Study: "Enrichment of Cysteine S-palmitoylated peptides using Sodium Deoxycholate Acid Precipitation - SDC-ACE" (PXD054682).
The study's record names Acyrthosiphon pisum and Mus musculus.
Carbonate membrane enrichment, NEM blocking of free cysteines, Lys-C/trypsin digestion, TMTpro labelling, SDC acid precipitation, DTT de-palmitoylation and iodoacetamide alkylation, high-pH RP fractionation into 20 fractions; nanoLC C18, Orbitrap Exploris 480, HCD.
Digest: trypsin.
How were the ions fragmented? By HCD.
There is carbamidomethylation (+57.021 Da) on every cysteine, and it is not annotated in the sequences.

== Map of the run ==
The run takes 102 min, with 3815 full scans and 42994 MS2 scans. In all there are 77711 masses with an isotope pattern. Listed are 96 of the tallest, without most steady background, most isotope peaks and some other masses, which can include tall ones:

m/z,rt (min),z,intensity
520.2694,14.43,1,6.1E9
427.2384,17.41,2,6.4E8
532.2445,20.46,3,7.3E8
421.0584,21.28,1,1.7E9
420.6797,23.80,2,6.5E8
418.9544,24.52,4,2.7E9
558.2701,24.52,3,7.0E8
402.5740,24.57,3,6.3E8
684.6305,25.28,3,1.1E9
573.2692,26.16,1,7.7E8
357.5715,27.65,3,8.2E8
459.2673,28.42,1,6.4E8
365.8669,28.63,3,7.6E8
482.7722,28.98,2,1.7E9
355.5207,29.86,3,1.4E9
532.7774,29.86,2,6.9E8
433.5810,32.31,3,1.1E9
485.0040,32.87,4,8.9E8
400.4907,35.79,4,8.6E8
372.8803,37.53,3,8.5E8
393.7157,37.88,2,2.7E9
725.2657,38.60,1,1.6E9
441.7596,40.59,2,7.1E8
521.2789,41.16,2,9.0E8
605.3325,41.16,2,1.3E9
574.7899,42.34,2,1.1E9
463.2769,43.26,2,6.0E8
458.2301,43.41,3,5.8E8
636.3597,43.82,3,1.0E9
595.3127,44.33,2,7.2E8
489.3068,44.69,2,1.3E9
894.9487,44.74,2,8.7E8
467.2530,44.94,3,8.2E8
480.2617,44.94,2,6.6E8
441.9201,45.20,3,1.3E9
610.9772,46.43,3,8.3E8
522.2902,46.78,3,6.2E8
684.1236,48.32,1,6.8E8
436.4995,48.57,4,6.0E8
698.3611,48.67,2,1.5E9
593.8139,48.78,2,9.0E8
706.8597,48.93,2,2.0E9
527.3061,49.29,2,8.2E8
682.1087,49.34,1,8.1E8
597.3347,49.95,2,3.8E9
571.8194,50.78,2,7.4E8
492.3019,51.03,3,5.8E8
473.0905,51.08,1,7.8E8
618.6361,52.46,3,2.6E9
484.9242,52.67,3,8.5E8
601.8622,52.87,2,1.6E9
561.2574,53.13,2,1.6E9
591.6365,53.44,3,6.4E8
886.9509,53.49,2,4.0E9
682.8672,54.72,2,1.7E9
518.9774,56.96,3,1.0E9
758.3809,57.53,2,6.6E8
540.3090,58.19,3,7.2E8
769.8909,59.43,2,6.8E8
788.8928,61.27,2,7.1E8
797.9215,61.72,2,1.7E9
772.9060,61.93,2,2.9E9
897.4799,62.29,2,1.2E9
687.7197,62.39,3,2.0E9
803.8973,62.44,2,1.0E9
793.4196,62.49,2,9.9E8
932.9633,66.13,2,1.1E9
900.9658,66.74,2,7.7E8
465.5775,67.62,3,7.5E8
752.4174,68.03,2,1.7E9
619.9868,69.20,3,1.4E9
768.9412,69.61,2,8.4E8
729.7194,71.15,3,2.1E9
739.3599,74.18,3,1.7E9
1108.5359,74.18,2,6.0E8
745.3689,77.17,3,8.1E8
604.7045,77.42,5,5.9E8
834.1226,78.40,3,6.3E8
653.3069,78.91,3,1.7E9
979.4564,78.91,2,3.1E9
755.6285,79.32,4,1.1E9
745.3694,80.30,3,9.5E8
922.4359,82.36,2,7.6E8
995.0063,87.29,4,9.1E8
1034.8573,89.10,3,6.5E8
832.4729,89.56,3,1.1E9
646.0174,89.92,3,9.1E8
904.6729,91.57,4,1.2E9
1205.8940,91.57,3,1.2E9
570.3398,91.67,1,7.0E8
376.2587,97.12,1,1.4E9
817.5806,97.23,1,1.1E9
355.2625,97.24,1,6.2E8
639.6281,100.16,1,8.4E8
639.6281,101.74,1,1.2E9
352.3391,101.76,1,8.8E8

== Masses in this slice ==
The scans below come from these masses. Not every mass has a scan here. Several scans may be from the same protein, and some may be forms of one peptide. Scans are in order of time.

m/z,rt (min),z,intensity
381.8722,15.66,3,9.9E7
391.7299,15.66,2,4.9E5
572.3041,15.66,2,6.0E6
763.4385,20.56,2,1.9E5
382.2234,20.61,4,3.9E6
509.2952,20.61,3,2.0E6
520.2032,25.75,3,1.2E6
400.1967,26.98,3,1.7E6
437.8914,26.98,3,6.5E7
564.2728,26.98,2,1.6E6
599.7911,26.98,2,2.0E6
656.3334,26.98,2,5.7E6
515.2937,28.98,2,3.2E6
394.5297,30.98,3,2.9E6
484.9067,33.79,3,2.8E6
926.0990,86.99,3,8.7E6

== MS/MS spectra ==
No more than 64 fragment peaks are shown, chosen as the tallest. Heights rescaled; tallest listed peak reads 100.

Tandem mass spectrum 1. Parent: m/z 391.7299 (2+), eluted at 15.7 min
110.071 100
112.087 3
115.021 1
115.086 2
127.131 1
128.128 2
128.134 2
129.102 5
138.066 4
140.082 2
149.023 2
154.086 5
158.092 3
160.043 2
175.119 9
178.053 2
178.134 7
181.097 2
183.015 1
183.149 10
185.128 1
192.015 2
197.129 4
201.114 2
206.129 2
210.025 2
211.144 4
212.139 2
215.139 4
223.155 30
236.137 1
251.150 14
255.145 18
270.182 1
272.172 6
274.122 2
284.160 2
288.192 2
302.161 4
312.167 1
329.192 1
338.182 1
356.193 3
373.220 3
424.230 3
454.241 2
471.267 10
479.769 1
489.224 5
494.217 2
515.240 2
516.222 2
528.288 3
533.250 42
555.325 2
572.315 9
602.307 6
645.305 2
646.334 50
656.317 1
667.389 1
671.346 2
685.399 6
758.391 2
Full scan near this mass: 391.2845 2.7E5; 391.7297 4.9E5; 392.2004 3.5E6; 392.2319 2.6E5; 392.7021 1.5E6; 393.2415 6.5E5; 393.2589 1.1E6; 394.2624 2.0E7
Matched peaks:
  175.119 y1
  471.267 y4
  236.137 y4(2+)
  572.315 y5
  685.399 y6
  211.144 b2
  158.092 y1-17
  454.241 y4-17
  667.389 y6-18
  183.149 a2
  112.087 imm. R-17
Top hit: PLTPAQR (confidence 50%) / something else (confidence 50%)
From: UDP-glucuronosyltransferase 3A2 (Ugt3a2, Q8JZZ0) (or a close relative), if the peptide is right

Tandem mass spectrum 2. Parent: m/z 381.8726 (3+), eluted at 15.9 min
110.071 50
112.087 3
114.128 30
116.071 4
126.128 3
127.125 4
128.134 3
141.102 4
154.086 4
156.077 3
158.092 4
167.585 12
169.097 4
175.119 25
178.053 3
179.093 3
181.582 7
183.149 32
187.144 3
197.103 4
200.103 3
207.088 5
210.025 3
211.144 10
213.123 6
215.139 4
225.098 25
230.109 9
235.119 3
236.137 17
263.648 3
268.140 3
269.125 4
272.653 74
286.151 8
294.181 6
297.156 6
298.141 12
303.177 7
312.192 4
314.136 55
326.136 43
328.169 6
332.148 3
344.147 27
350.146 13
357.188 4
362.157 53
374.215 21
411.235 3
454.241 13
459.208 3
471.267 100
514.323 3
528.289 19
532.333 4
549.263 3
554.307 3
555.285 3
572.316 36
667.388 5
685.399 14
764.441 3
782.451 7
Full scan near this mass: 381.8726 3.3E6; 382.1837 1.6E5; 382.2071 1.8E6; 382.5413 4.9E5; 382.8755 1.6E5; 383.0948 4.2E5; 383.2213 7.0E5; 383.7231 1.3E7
Matched peaks:
  175.119 y1
  303.177 y2
  374.215 y3
  471.267 y4
  236.137 y4(2+)
  572.316 y5
  685.399 y6
  782.451 y7
  225.098 b2
  362.157 b3
  181.582 b3(2+)
  459.208 b4
  230.109 b4(2+)
  158.092 y1-17
  286.151 y2-17
  357.188 y3-17
  454.241 y4-17
  554.307 y5-18
  555.285 y5-17
  667.388 y6-18
  764.441 y7-18
  207.088 b2-18
  344.147 b3-18
  328.169 b6-18(2+)
  197.103 a2
  141.102 internal PA-28
  169.097 internal PA
  183.149 internal PL-28
  187.144 internal LT-28
  200.103 internal AQ
  211.144 internal PL
  215.139 internal LT
  235.119 internal HP
  294.181 internal PLT-18
  297.156 internal PAQ
  312.192 internal PLT
  110.071 imm. H
  112.087 imm. R-17
Top hit: HSHPLTPAQR (confidence 99%)
From: UDP-glucuronosyltransferase 3A2 (Ugt3a2, Q8JZZ0)

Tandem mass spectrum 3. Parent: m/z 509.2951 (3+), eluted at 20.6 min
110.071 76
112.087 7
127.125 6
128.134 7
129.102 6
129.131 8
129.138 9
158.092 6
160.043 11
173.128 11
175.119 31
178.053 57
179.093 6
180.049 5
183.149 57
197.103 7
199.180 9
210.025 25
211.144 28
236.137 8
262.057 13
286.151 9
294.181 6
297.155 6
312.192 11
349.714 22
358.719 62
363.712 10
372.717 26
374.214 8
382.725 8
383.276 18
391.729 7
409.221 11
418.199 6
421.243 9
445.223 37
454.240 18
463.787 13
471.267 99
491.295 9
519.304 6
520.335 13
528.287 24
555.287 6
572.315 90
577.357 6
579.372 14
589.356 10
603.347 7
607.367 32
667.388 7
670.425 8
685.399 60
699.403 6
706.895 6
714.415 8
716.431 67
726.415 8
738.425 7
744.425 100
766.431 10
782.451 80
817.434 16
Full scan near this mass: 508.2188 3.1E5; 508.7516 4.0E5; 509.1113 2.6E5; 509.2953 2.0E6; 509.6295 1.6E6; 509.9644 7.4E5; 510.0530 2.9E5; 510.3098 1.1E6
Compared with scan 2, this peptide measures about 382.27 Da heavier. Shared peaks include scan 2's y1, y3, y4, y4(2+), y5, y6 and y7. Shifted by that mass, divided by the ion's charge: scan 2's b2 to 607.367 (b5 here), b3 to 744.425 (b6 here), b3(2+) to 372.717 (b6(2+) here), b4(2+) to 421.243 (b7(2+) here).
Matched peaks:
  175.119 y1
  374.214 y3
  471.267 y4
  236.137 y4(2+)
  572.315 y5
  685.399 y6
  782.451 y7
  391.729 y7(2+)
  706.895 y12(2+)
  383.276 b3
  520.335 b4
  607.367 b5
  744.425 b6
  372.717 b6(2+)
  421.243 b7(2+)
  158.092 y1-17
  286.151 y2-17
  454.240 y4-17
  555.287 y5-17
  667.388 y6-18
  382.725 y7-18(2+)
  589.356 b5-18
  726.415 b6-18
  363.712 b6-18(2+)
  519.304 b9-18(2+)
  603.347 b11-18(2+)
  199.180 a2
  579.372 a5
  716.431 a6
  183.149 internal PL-28
  211.144 internal PL
  294.181 internal PLT-18
  297.155 internal PAQ
  312.192 internal PLT
  110.071 imm. H
  112.087 imm. R-17
Top hit: IIRHSHPLTPAQR (confidence 99%)
From: UDP-glucuronosyltransferase 3A2 (Ugt3a2, Q8JZZ0)

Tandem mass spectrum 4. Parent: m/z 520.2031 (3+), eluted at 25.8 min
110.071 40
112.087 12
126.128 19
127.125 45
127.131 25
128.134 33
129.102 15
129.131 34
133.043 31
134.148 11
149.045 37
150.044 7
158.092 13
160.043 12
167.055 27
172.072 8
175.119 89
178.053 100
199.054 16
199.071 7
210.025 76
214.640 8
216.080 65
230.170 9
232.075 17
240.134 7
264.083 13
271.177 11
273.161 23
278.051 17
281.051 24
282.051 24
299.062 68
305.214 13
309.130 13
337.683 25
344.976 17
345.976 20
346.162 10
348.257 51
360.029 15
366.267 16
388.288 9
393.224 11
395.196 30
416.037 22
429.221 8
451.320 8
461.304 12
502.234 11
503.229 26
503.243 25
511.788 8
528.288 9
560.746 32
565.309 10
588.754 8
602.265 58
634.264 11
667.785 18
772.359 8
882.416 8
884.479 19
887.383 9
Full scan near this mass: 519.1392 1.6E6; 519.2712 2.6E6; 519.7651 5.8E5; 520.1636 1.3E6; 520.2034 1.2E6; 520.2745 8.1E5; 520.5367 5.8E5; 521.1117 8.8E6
Matched peaks:
  175.119 y1
  273.161 y4(2+)
  337.683 y5(2+)
  395.196 y6(2+)
  503.229 y8(2+)
  560.746 y9(2+)
  634.264 y10(2+)
  158.092 y1-17
  429.221 y3-17
  528.288 y4-17
  772.359 y6-17
  887.383 y7-17
  602.265 y10-64(2+)
  133.043 a1
  264.083 a2
  112.087 imm. R-17
Top hit: CMM[Oxidation]DTDDEVRDR (confidence 95%)
From: Coatomer subunit gamma-2 (Copg2, Q9QXK3)

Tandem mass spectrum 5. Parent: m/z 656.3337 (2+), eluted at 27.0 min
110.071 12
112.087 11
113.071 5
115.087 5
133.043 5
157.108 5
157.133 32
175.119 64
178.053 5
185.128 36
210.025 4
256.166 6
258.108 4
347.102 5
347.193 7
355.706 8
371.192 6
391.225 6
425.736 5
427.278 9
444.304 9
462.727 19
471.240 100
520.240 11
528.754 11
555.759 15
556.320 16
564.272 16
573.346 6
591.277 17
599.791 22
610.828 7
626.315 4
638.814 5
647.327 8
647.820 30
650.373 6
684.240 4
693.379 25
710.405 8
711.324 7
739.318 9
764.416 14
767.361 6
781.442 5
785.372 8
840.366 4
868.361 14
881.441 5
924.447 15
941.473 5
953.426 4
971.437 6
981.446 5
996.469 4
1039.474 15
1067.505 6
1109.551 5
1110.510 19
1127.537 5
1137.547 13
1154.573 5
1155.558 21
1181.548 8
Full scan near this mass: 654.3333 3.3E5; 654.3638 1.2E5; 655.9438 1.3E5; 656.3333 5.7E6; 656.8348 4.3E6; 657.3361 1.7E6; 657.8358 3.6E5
Matched peaks:
  175.119 y1
  444.304 y3
  573.346 y4
  710.405 y5
  355.706 y5(2+)
  781.442 y6
  391.225 y6(2+)
  941.473 y7
  471.240 y7(2+)
  528.754 y8(2+)
  1127.537 y9
  564.272 y9(2+)
  599.791 y10(2+)
  185.128 b2
  256.166 b3
  371.192 b4
  739.318 b7
  868.361 b8
  981.446 b9
  1137.547 b10
  157.108 y1-18
  427.278 y3-17
  556.320 y4-17
  693.379 y5-17
  347.193 y5-17(2+)
  764.416 y6-17
  924.447 y7-17
  462.727 y7-17(2+)
  1039.474 y8-17
  520.240 y8-17(2+)
  1110.510 y9-17
  555.759 y9-17(2+)
  1181.548 y10-17
  591.277 y10-17(2+)
  157.133 a2
  711.324 a7
  840.366 a8
  1109.551 a10
  647.327 parent-18(2+)
  647.820 parent-17(2+)
  258.108 internal AAD
  347.102 internal ADC
  110.071 imm. H
  112.087 imm. R-17
  133.043 imm. C(cam)
Top hit: LAADCAHELRR (confidence 99%)
From: Dehydrogenase/reductase SDR family member 1 (Dhrs1, Q99L04)

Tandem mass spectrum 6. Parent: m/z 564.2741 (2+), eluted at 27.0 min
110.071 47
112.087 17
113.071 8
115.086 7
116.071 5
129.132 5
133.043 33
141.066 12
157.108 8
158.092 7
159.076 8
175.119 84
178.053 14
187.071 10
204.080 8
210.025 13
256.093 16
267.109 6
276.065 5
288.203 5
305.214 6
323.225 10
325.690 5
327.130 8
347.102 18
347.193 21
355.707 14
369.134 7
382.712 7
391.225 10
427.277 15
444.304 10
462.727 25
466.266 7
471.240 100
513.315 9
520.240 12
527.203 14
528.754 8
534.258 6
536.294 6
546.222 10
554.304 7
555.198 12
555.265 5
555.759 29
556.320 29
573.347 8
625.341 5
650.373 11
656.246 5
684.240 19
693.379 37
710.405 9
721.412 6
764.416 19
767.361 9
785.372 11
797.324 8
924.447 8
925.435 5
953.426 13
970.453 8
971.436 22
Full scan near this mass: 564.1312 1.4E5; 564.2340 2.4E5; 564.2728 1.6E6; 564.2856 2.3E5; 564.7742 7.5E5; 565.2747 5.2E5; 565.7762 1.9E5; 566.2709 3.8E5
Compared with scan 5, this peptide measures about 184.12 Da lighter. The two peak together, so the shorter may have broken off the longer in the ion source. Recurring here: scan 5's y1, y3, y4, y5, y5(2+), y6(2+), y7(2+) and y8(2+). Shifted by that mass: scan 5's b4 to 187.071 (b2 here), b7 to 555.198 (b5 here), b8 to 684.240 (b6 here), b9 to 797.324 (b7 here), b10 to 953.426 (b8 here).
Matched peaks:
  175.119 y1
  444.304 y3
  573.347 y4
  710.405 y5
  355.707 y5(2+)
  391.225 y6(2+)
  471.240 y7(2+)
  528.754 y8(2+)
  187.071 b2
  347.102 b3
  555.198 b5
  684.240 b6
  797.324 b7
  953.426 b8
  157.108 y1-18
  158.092 y1-17
  427.277 y3-17
  556.320 y4-17
  693.379 y5-17
  347.193 y5-17(2+)
  764.416 y6-17
  382.712 y6-17(2+)
  924.447 y7-17
  462.727 y7-17(2+)
  520.240 y8-17(2+)
  159.076 a2
  527.203 a5
  656.246 a6
  925.435 a8
  555.265 parent-18(2+)
  555.759 parent-17(2+)
  267.109 internal HE
  276.065 internal DC
  369.134 internal CAH
  536.294 internal HELR
  110.071 imm. H
  112.087 imm. R-17
  133.043 imm. C(cam)
Top hit: ADCAHELRR (confidence 99%)
From: Dehydrogenase/reductase SDR family member 1 (Dhrs1, Q99L04)

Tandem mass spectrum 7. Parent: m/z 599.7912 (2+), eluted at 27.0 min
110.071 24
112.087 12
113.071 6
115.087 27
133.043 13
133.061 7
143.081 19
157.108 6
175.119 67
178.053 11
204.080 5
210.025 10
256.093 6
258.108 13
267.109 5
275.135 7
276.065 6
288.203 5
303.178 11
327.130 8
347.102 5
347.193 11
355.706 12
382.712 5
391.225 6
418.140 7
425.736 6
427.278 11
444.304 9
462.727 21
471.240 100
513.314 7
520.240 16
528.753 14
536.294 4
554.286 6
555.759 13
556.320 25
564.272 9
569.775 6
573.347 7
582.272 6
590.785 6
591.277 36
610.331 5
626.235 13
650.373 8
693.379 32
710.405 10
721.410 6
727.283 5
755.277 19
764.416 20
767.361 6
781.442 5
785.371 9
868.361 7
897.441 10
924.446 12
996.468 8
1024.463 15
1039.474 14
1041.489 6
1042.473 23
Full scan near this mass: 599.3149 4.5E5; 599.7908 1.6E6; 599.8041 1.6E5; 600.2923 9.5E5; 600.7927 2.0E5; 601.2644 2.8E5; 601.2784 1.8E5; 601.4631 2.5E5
Compared with scan 6, the neutral mass is about 71.03 Da heavier. The two peak together, so the shorter may have broken off the longer in the ion source. The peaks in common include that scan's y1, y3, y4, y5, y5(2+), y6(2+), y7(2+) and y8(2+). Shifted by that mass: that scan's b2 to 258.108 (b3 here), b3 to 418.140 (b4 here), b5 to 626.235 (b6 here), b6 to 755.277 (b7 here), b7 to 868.361 (b8 here).
Matched peaks:
  175.119 y1
  444.304 y3
  573.347 y4
  710.405 y5
  355.706 y5(2+)
  781.442 y6
  391.225 y6(2+)
  471.240 y7(2+)
  528.753 y8(2+)
  564.272 y9(2+)
  143.081 b2
  258.108 b3
  418.140 b4
  626.235 b6
  755.277 b7
  868.361 b8
  1024.463 b9
  157.108 y1-18
  427.278 y3-17
  556.320 y4-17
  693.379 y5-17
  347.193 y5-17(2+)
  764.416 y6-17
  382.712 y6-17(2+)
  924.446 y7-17
  462.727 y7-17(2+)
  1039.474 y8-17
  520.240 y8-17(2+)
  555.759 y9-17(2+)
  115.087 a2
  727.283 a7
  996.468 a9
  590.785 parent-18(2+)
  591.277 parent-17(2+)
  267.109 internal HE
  276.065 internal DC
  347.102 internal ADC
  536.294 internal HELR
  110.071 imm. H
  112.087 imm. R-17
  133.043 imm. C(cam)
Top hit: AADCAHELRR (confidence 99%)
From: Dehydrogenase/reductase SDR family member 1 (Dhrs1, Q99L04)

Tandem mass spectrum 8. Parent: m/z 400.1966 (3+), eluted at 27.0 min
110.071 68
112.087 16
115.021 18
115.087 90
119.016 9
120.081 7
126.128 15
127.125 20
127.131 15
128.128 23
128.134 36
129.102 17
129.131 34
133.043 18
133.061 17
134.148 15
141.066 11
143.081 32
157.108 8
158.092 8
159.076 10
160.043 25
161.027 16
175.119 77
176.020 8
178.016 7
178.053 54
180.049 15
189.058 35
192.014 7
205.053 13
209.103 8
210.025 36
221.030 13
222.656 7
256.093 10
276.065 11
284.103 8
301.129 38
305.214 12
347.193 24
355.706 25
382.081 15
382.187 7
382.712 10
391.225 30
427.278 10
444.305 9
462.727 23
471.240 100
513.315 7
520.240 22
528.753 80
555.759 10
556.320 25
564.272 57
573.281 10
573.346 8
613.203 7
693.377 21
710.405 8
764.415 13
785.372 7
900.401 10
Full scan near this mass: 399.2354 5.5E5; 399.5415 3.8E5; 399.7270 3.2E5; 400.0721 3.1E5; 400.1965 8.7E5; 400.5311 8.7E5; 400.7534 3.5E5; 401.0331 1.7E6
Same neutral mass as scan 7, in a different charge state and at about the same time. Shared peaks include that scan's y3, y4, y5, y5(2+), y6(2+), y7(2+), y8(2+) and y9(2+).
Matched peaks:
  175.119 y1
  444.305 y3
  222.656 y3(2+)
  573.346 y4
  710.405 y5
  355.706 y5(2+)
  391.225 y6(2+)
  471.240 y7(2+)
  528.753 y8(2+)
  564.272 y9(2+)
  143.081 b2
  157.108 y1-18
  158.092 y1-17
  427.278 y3-17
  556.320 y4-17
  693.377 y5-17
  347.193 y5-17(2+)
  764.415 y6-17
  382.712 y6-17(2+)
  462.727 y7-17(2+)
  520.240 y8-17(2+)
  555.759 y9-17(2+)
  115.087 a2
  209.103 internal AH
  276.065 internal DC
  110.071 imm. H
  112.087 imm. R-17
  133.043 imm. C(cam)
Top hit: AADCAHELRR (confidence 99%)
From: Dehydrogenase/reductase SDR family member 1 (Dhrs1, Q99L04)

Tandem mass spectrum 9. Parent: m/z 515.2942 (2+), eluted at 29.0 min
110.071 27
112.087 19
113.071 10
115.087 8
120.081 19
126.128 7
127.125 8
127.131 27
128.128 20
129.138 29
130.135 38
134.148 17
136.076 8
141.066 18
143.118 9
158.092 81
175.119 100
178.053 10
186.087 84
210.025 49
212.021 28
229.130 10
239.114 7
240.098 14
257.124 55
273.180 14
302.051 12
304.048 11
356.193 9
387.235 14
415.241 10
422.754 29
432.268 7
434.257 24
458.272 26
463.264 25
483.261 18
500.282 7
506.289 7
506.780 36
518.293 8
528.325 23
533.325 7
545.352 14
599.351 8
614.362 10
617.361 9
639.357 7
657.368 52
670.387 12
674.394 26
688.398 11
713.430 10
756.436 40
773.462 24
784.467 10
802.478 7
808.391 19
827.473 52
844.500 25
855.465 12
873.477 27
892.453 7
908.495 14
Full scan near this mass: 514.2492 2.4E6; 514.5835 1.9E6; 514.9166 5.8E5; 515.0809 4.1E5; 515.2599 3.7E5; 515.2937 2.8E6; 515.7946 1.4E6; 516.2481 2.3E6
Matched peaks:
  175.119 y1
  432.268 y3
  545.352 y4
  273.180 y4(2+)
  674.394 y5
  773.462 y6
  387.235 y6(2+)
  844.500 y7
  422.754 y7(2+)
  458.272 y8(2+)
  186.087 b2
  257.124 b3
  356.193 b4
  855.465 b8
  415.241 y3-17
  528.325 y4-17
  657.368 y5-17
  756.436 y6-17
  827.473 y7-17
  239.114 b3-18
  240.098 b3-17
  158.092 a2
  229.130 a3
  506.289 parent-18(2+)
  506.780 parent-17(2+)
  500.282 internal ELTR
  112.087 imm. R-17
Top hit: NAAVELTRR (confidence 99%)
From: Mothers against decapentaplegic homolog 3 (Smad3, Q8BUN5)

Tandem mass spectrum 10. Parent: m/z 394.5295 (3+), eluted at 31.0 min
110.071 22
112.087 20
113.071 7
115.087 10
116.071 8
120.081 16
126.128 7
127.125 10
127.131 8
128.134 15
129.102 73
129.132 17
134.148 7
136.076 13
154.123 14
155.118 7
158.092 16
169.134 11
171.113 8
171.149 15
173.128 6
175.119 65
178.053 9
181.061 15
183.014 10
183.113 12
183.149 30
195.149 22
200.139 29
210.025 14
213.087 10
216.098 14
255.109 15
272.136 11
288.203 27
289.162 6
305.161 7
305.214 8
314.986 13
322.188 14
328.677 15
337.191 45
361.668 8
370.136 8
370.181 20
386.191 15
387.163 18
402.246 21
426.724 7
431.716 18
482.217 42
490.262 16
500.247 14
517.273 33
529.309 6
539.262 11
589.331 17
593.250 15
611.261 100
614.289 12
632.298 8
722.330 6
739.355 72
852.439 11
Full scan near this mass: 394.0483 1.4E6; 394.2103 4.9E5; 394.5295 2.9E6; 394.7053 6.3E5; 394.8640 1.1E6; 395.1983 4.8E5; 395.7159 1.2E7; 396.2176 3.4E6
Matched peaks:
  175.119 y1
  322.188 y2
  482.217 y3
  611.261 y4
  739.355 y5
  370.181 y5(2+)
  852.439 y6
  426.724 y6(2+)
  216.098 b2
  158.092 y1-17
  305.161 y2-17
  593.250 y4-18
  722.330 y5-17
  361.668 y5-17(2+)
  539.262 y8-17(2+)
  112.087 imm. R-17
  120.081 imm. F
Top hit: SQNLKECFR (confidence 99%)
From: Ephexin-1 (Ngef, Q8CHT1)

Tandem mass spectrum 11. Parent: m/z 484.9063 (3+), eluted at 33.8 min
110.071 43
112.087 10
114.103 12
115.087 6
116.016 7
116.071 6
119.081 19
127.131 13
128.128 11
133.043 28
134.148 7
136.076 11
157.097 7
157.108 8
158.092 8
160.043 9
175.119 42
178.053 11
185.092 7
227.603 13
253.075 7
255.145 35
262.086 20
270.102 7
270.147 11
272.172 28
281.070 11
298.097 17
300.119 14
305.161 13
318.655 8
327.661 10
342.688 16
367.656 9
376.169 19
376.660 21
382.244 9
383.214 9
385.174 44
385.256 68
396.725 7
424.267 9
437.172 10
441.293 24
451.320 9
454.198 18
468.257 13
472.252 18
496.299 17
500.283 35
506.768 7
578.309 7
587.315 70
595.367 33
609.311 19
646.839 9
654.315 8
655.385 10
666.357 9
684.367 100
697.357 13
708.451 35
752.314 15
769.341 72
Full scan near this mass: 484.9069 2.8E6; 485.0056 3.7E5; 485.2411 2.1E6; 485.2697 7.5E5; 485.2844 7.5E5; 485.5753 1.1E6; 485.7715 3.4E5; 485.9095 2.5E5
Matched peaks:
  175.119 y1
  272.172 y2
  385.256 y3
  500.283 y4
  587.315 y5
  684.367 y6
  342.688 y6(2+)
  578.309 y10(2+)
  646.839 y11(2+)
  298.097 b2
  454.198 b3
  227.603 b3(2+)
  654.315 b5
  327.661 b5(2+)
  769.341 b6
  385.174 b6(2+)
  157.108 y1-18
  158.092 y1-17
  255.145 y2-17
  666.357 y6-18
  437.172 b3-17
  318.655 b5-18(2+)
  752.314 b6-17
  376.169 b6-18(2+)
  376.660 b6-17(2+)
  133.043 a1
  270.102 a2
  157.097 internal PS-28
  185.092 internal PS
  300.119 internal SDP
  472.252 internal RLSD
  110.071 imm. H
  112.087 imm. R-17
Top hit: CHRLSDPSDLPR (confidence 99%)
From: Exocyst complex component 5 (Exoc5, Q3TPX4)

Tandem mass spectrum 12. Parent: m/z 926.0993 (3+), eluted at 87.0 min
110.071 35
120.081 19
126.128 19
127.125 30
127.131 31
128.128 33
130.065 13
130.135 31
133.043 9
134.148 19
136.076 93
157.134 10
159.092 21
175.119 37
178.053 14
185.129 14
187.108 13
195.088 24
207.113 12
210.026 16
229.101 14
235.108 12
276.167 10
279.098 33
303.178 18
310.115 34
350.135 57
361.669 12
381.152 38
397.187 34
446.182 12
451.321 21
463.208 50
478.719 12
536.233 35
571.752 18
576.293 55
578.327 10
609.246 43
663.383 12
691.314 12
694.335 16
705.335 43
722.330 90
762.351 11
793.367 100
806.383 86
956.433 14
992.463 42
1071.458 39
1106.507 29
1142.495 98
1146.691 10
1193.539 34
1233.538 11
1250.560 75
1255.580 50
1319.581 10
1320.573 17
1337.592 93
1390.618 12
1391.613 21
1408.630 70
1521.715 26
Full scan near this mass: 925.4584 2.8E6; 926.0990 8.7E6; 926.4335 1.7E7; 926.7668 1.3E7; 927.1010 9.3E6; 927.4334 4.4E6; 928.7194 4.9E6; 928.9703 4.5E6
Matched peaks:
  175.119 y1
  303.178 y2
  463.208 y3
  576.293 y4
  705.335 y5
  806.383 y6
  992.463 y7
  1106.507 y8
  1193.539 y9
  1250.560 y10
  1337.592 y11
  1408.630 y12
  1521.715 y13
  195.088 b2
  310.115 b3
  381.152 b4
  609.246 b6
  722.330 b7
  361.669 b7(2+)
  793.367 b8
  397.187 b8(2+)
  956.433 b9
  478.719 b9(2+)
  1071.458 b10
  536.233 b10(2+)
  1142.495 b11
  571.752 b11(2+)
  1255.580 b12
  446.182 y3-17
  1233.538 y10-17
  1319.581 y11-18
  1320.573 y11-17
  1390.618 y12-18
  1391.613 y12-17
  694.335 a7
  157.134 internal IA-28
  185.129 internal IA
  207.113 internal AY-28
  229.101 internal PM
  235.108 internal AY
  279.098 internal YD
  350.135 internal AYD
  691.314 internal PMIAYD
  110.071 imm. H
  133.043 imm. C(cam)
  136.076 imm. Y
  159.092 imm. W
Top hit: GHDAPMIAYDALLASGSNWTELCQR (confidence 99%)
From: Inactive ADP-ribosyltransferase ARH2 (Adprhl1, Q8BGK2)

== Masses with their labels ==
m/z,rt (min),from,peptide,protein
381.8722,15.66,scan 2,HSHPLTPAQR,Ugt3a2
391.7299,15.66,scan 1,PLTPAQR (uncertain),"Ugt3a2 (or a close relative), if the peptide is right"
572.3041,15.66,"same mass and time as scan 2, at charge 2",HSHPLTPAQR,Ugt3a2
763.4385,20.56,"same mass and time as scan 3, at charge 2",IIRHSHPLTPAQR,Ugt3a2
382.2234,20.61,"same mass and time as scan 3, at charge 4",IIRHSHPLTPAQR,Ugt3a2
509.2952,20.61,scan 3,IIRHSHPLTPAQR,Ugt3a2
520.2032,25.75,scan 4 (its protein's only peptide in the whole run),CMM[Oxidation]DTDDEVRDR,Copg2 (rests on one peptide)
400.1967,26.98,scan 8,AADCAHELRR,Dhrs1
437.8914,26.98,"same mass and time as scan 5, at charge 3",LAADCAHELRR,Dhrs1
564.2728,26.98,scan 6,ADCAHELRR,Dhrs1
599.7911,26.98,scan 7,AADCAHELRR,Dhrs1
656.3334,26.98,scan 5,LAADCAHELRR,Dhrs1
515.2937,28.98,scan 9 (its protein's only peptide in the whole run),NAAVELTRR,Smad3 (rests on one peptide)
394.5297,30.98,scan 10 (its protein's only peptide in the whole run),SQNLKECFR,Ngef (rests on one peptide)
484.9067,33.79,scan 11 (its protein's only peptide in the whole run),CHRLSDPSDLPR,Exoc5 (rests on one peptide)
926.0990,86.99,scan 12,GHDAPMIAYDALLASGSNWTELCQR,Adprhl1

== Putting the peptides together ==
- Scans 2 and 3: 2 peptides of UDP-glucuronosyltransferase 3A2 (Ugt3a2, Q8JZZ0). These scans cover residues 442-454 of its 523 residues. Scan 1 may belong here too.
- Scans 5, 6, 7 and 8: 3 peptides of Dehydrogenase/reductase SDR family member 1 (Dhrs1, Q99L04). These scans cover residues 173-183 of its 313 residues.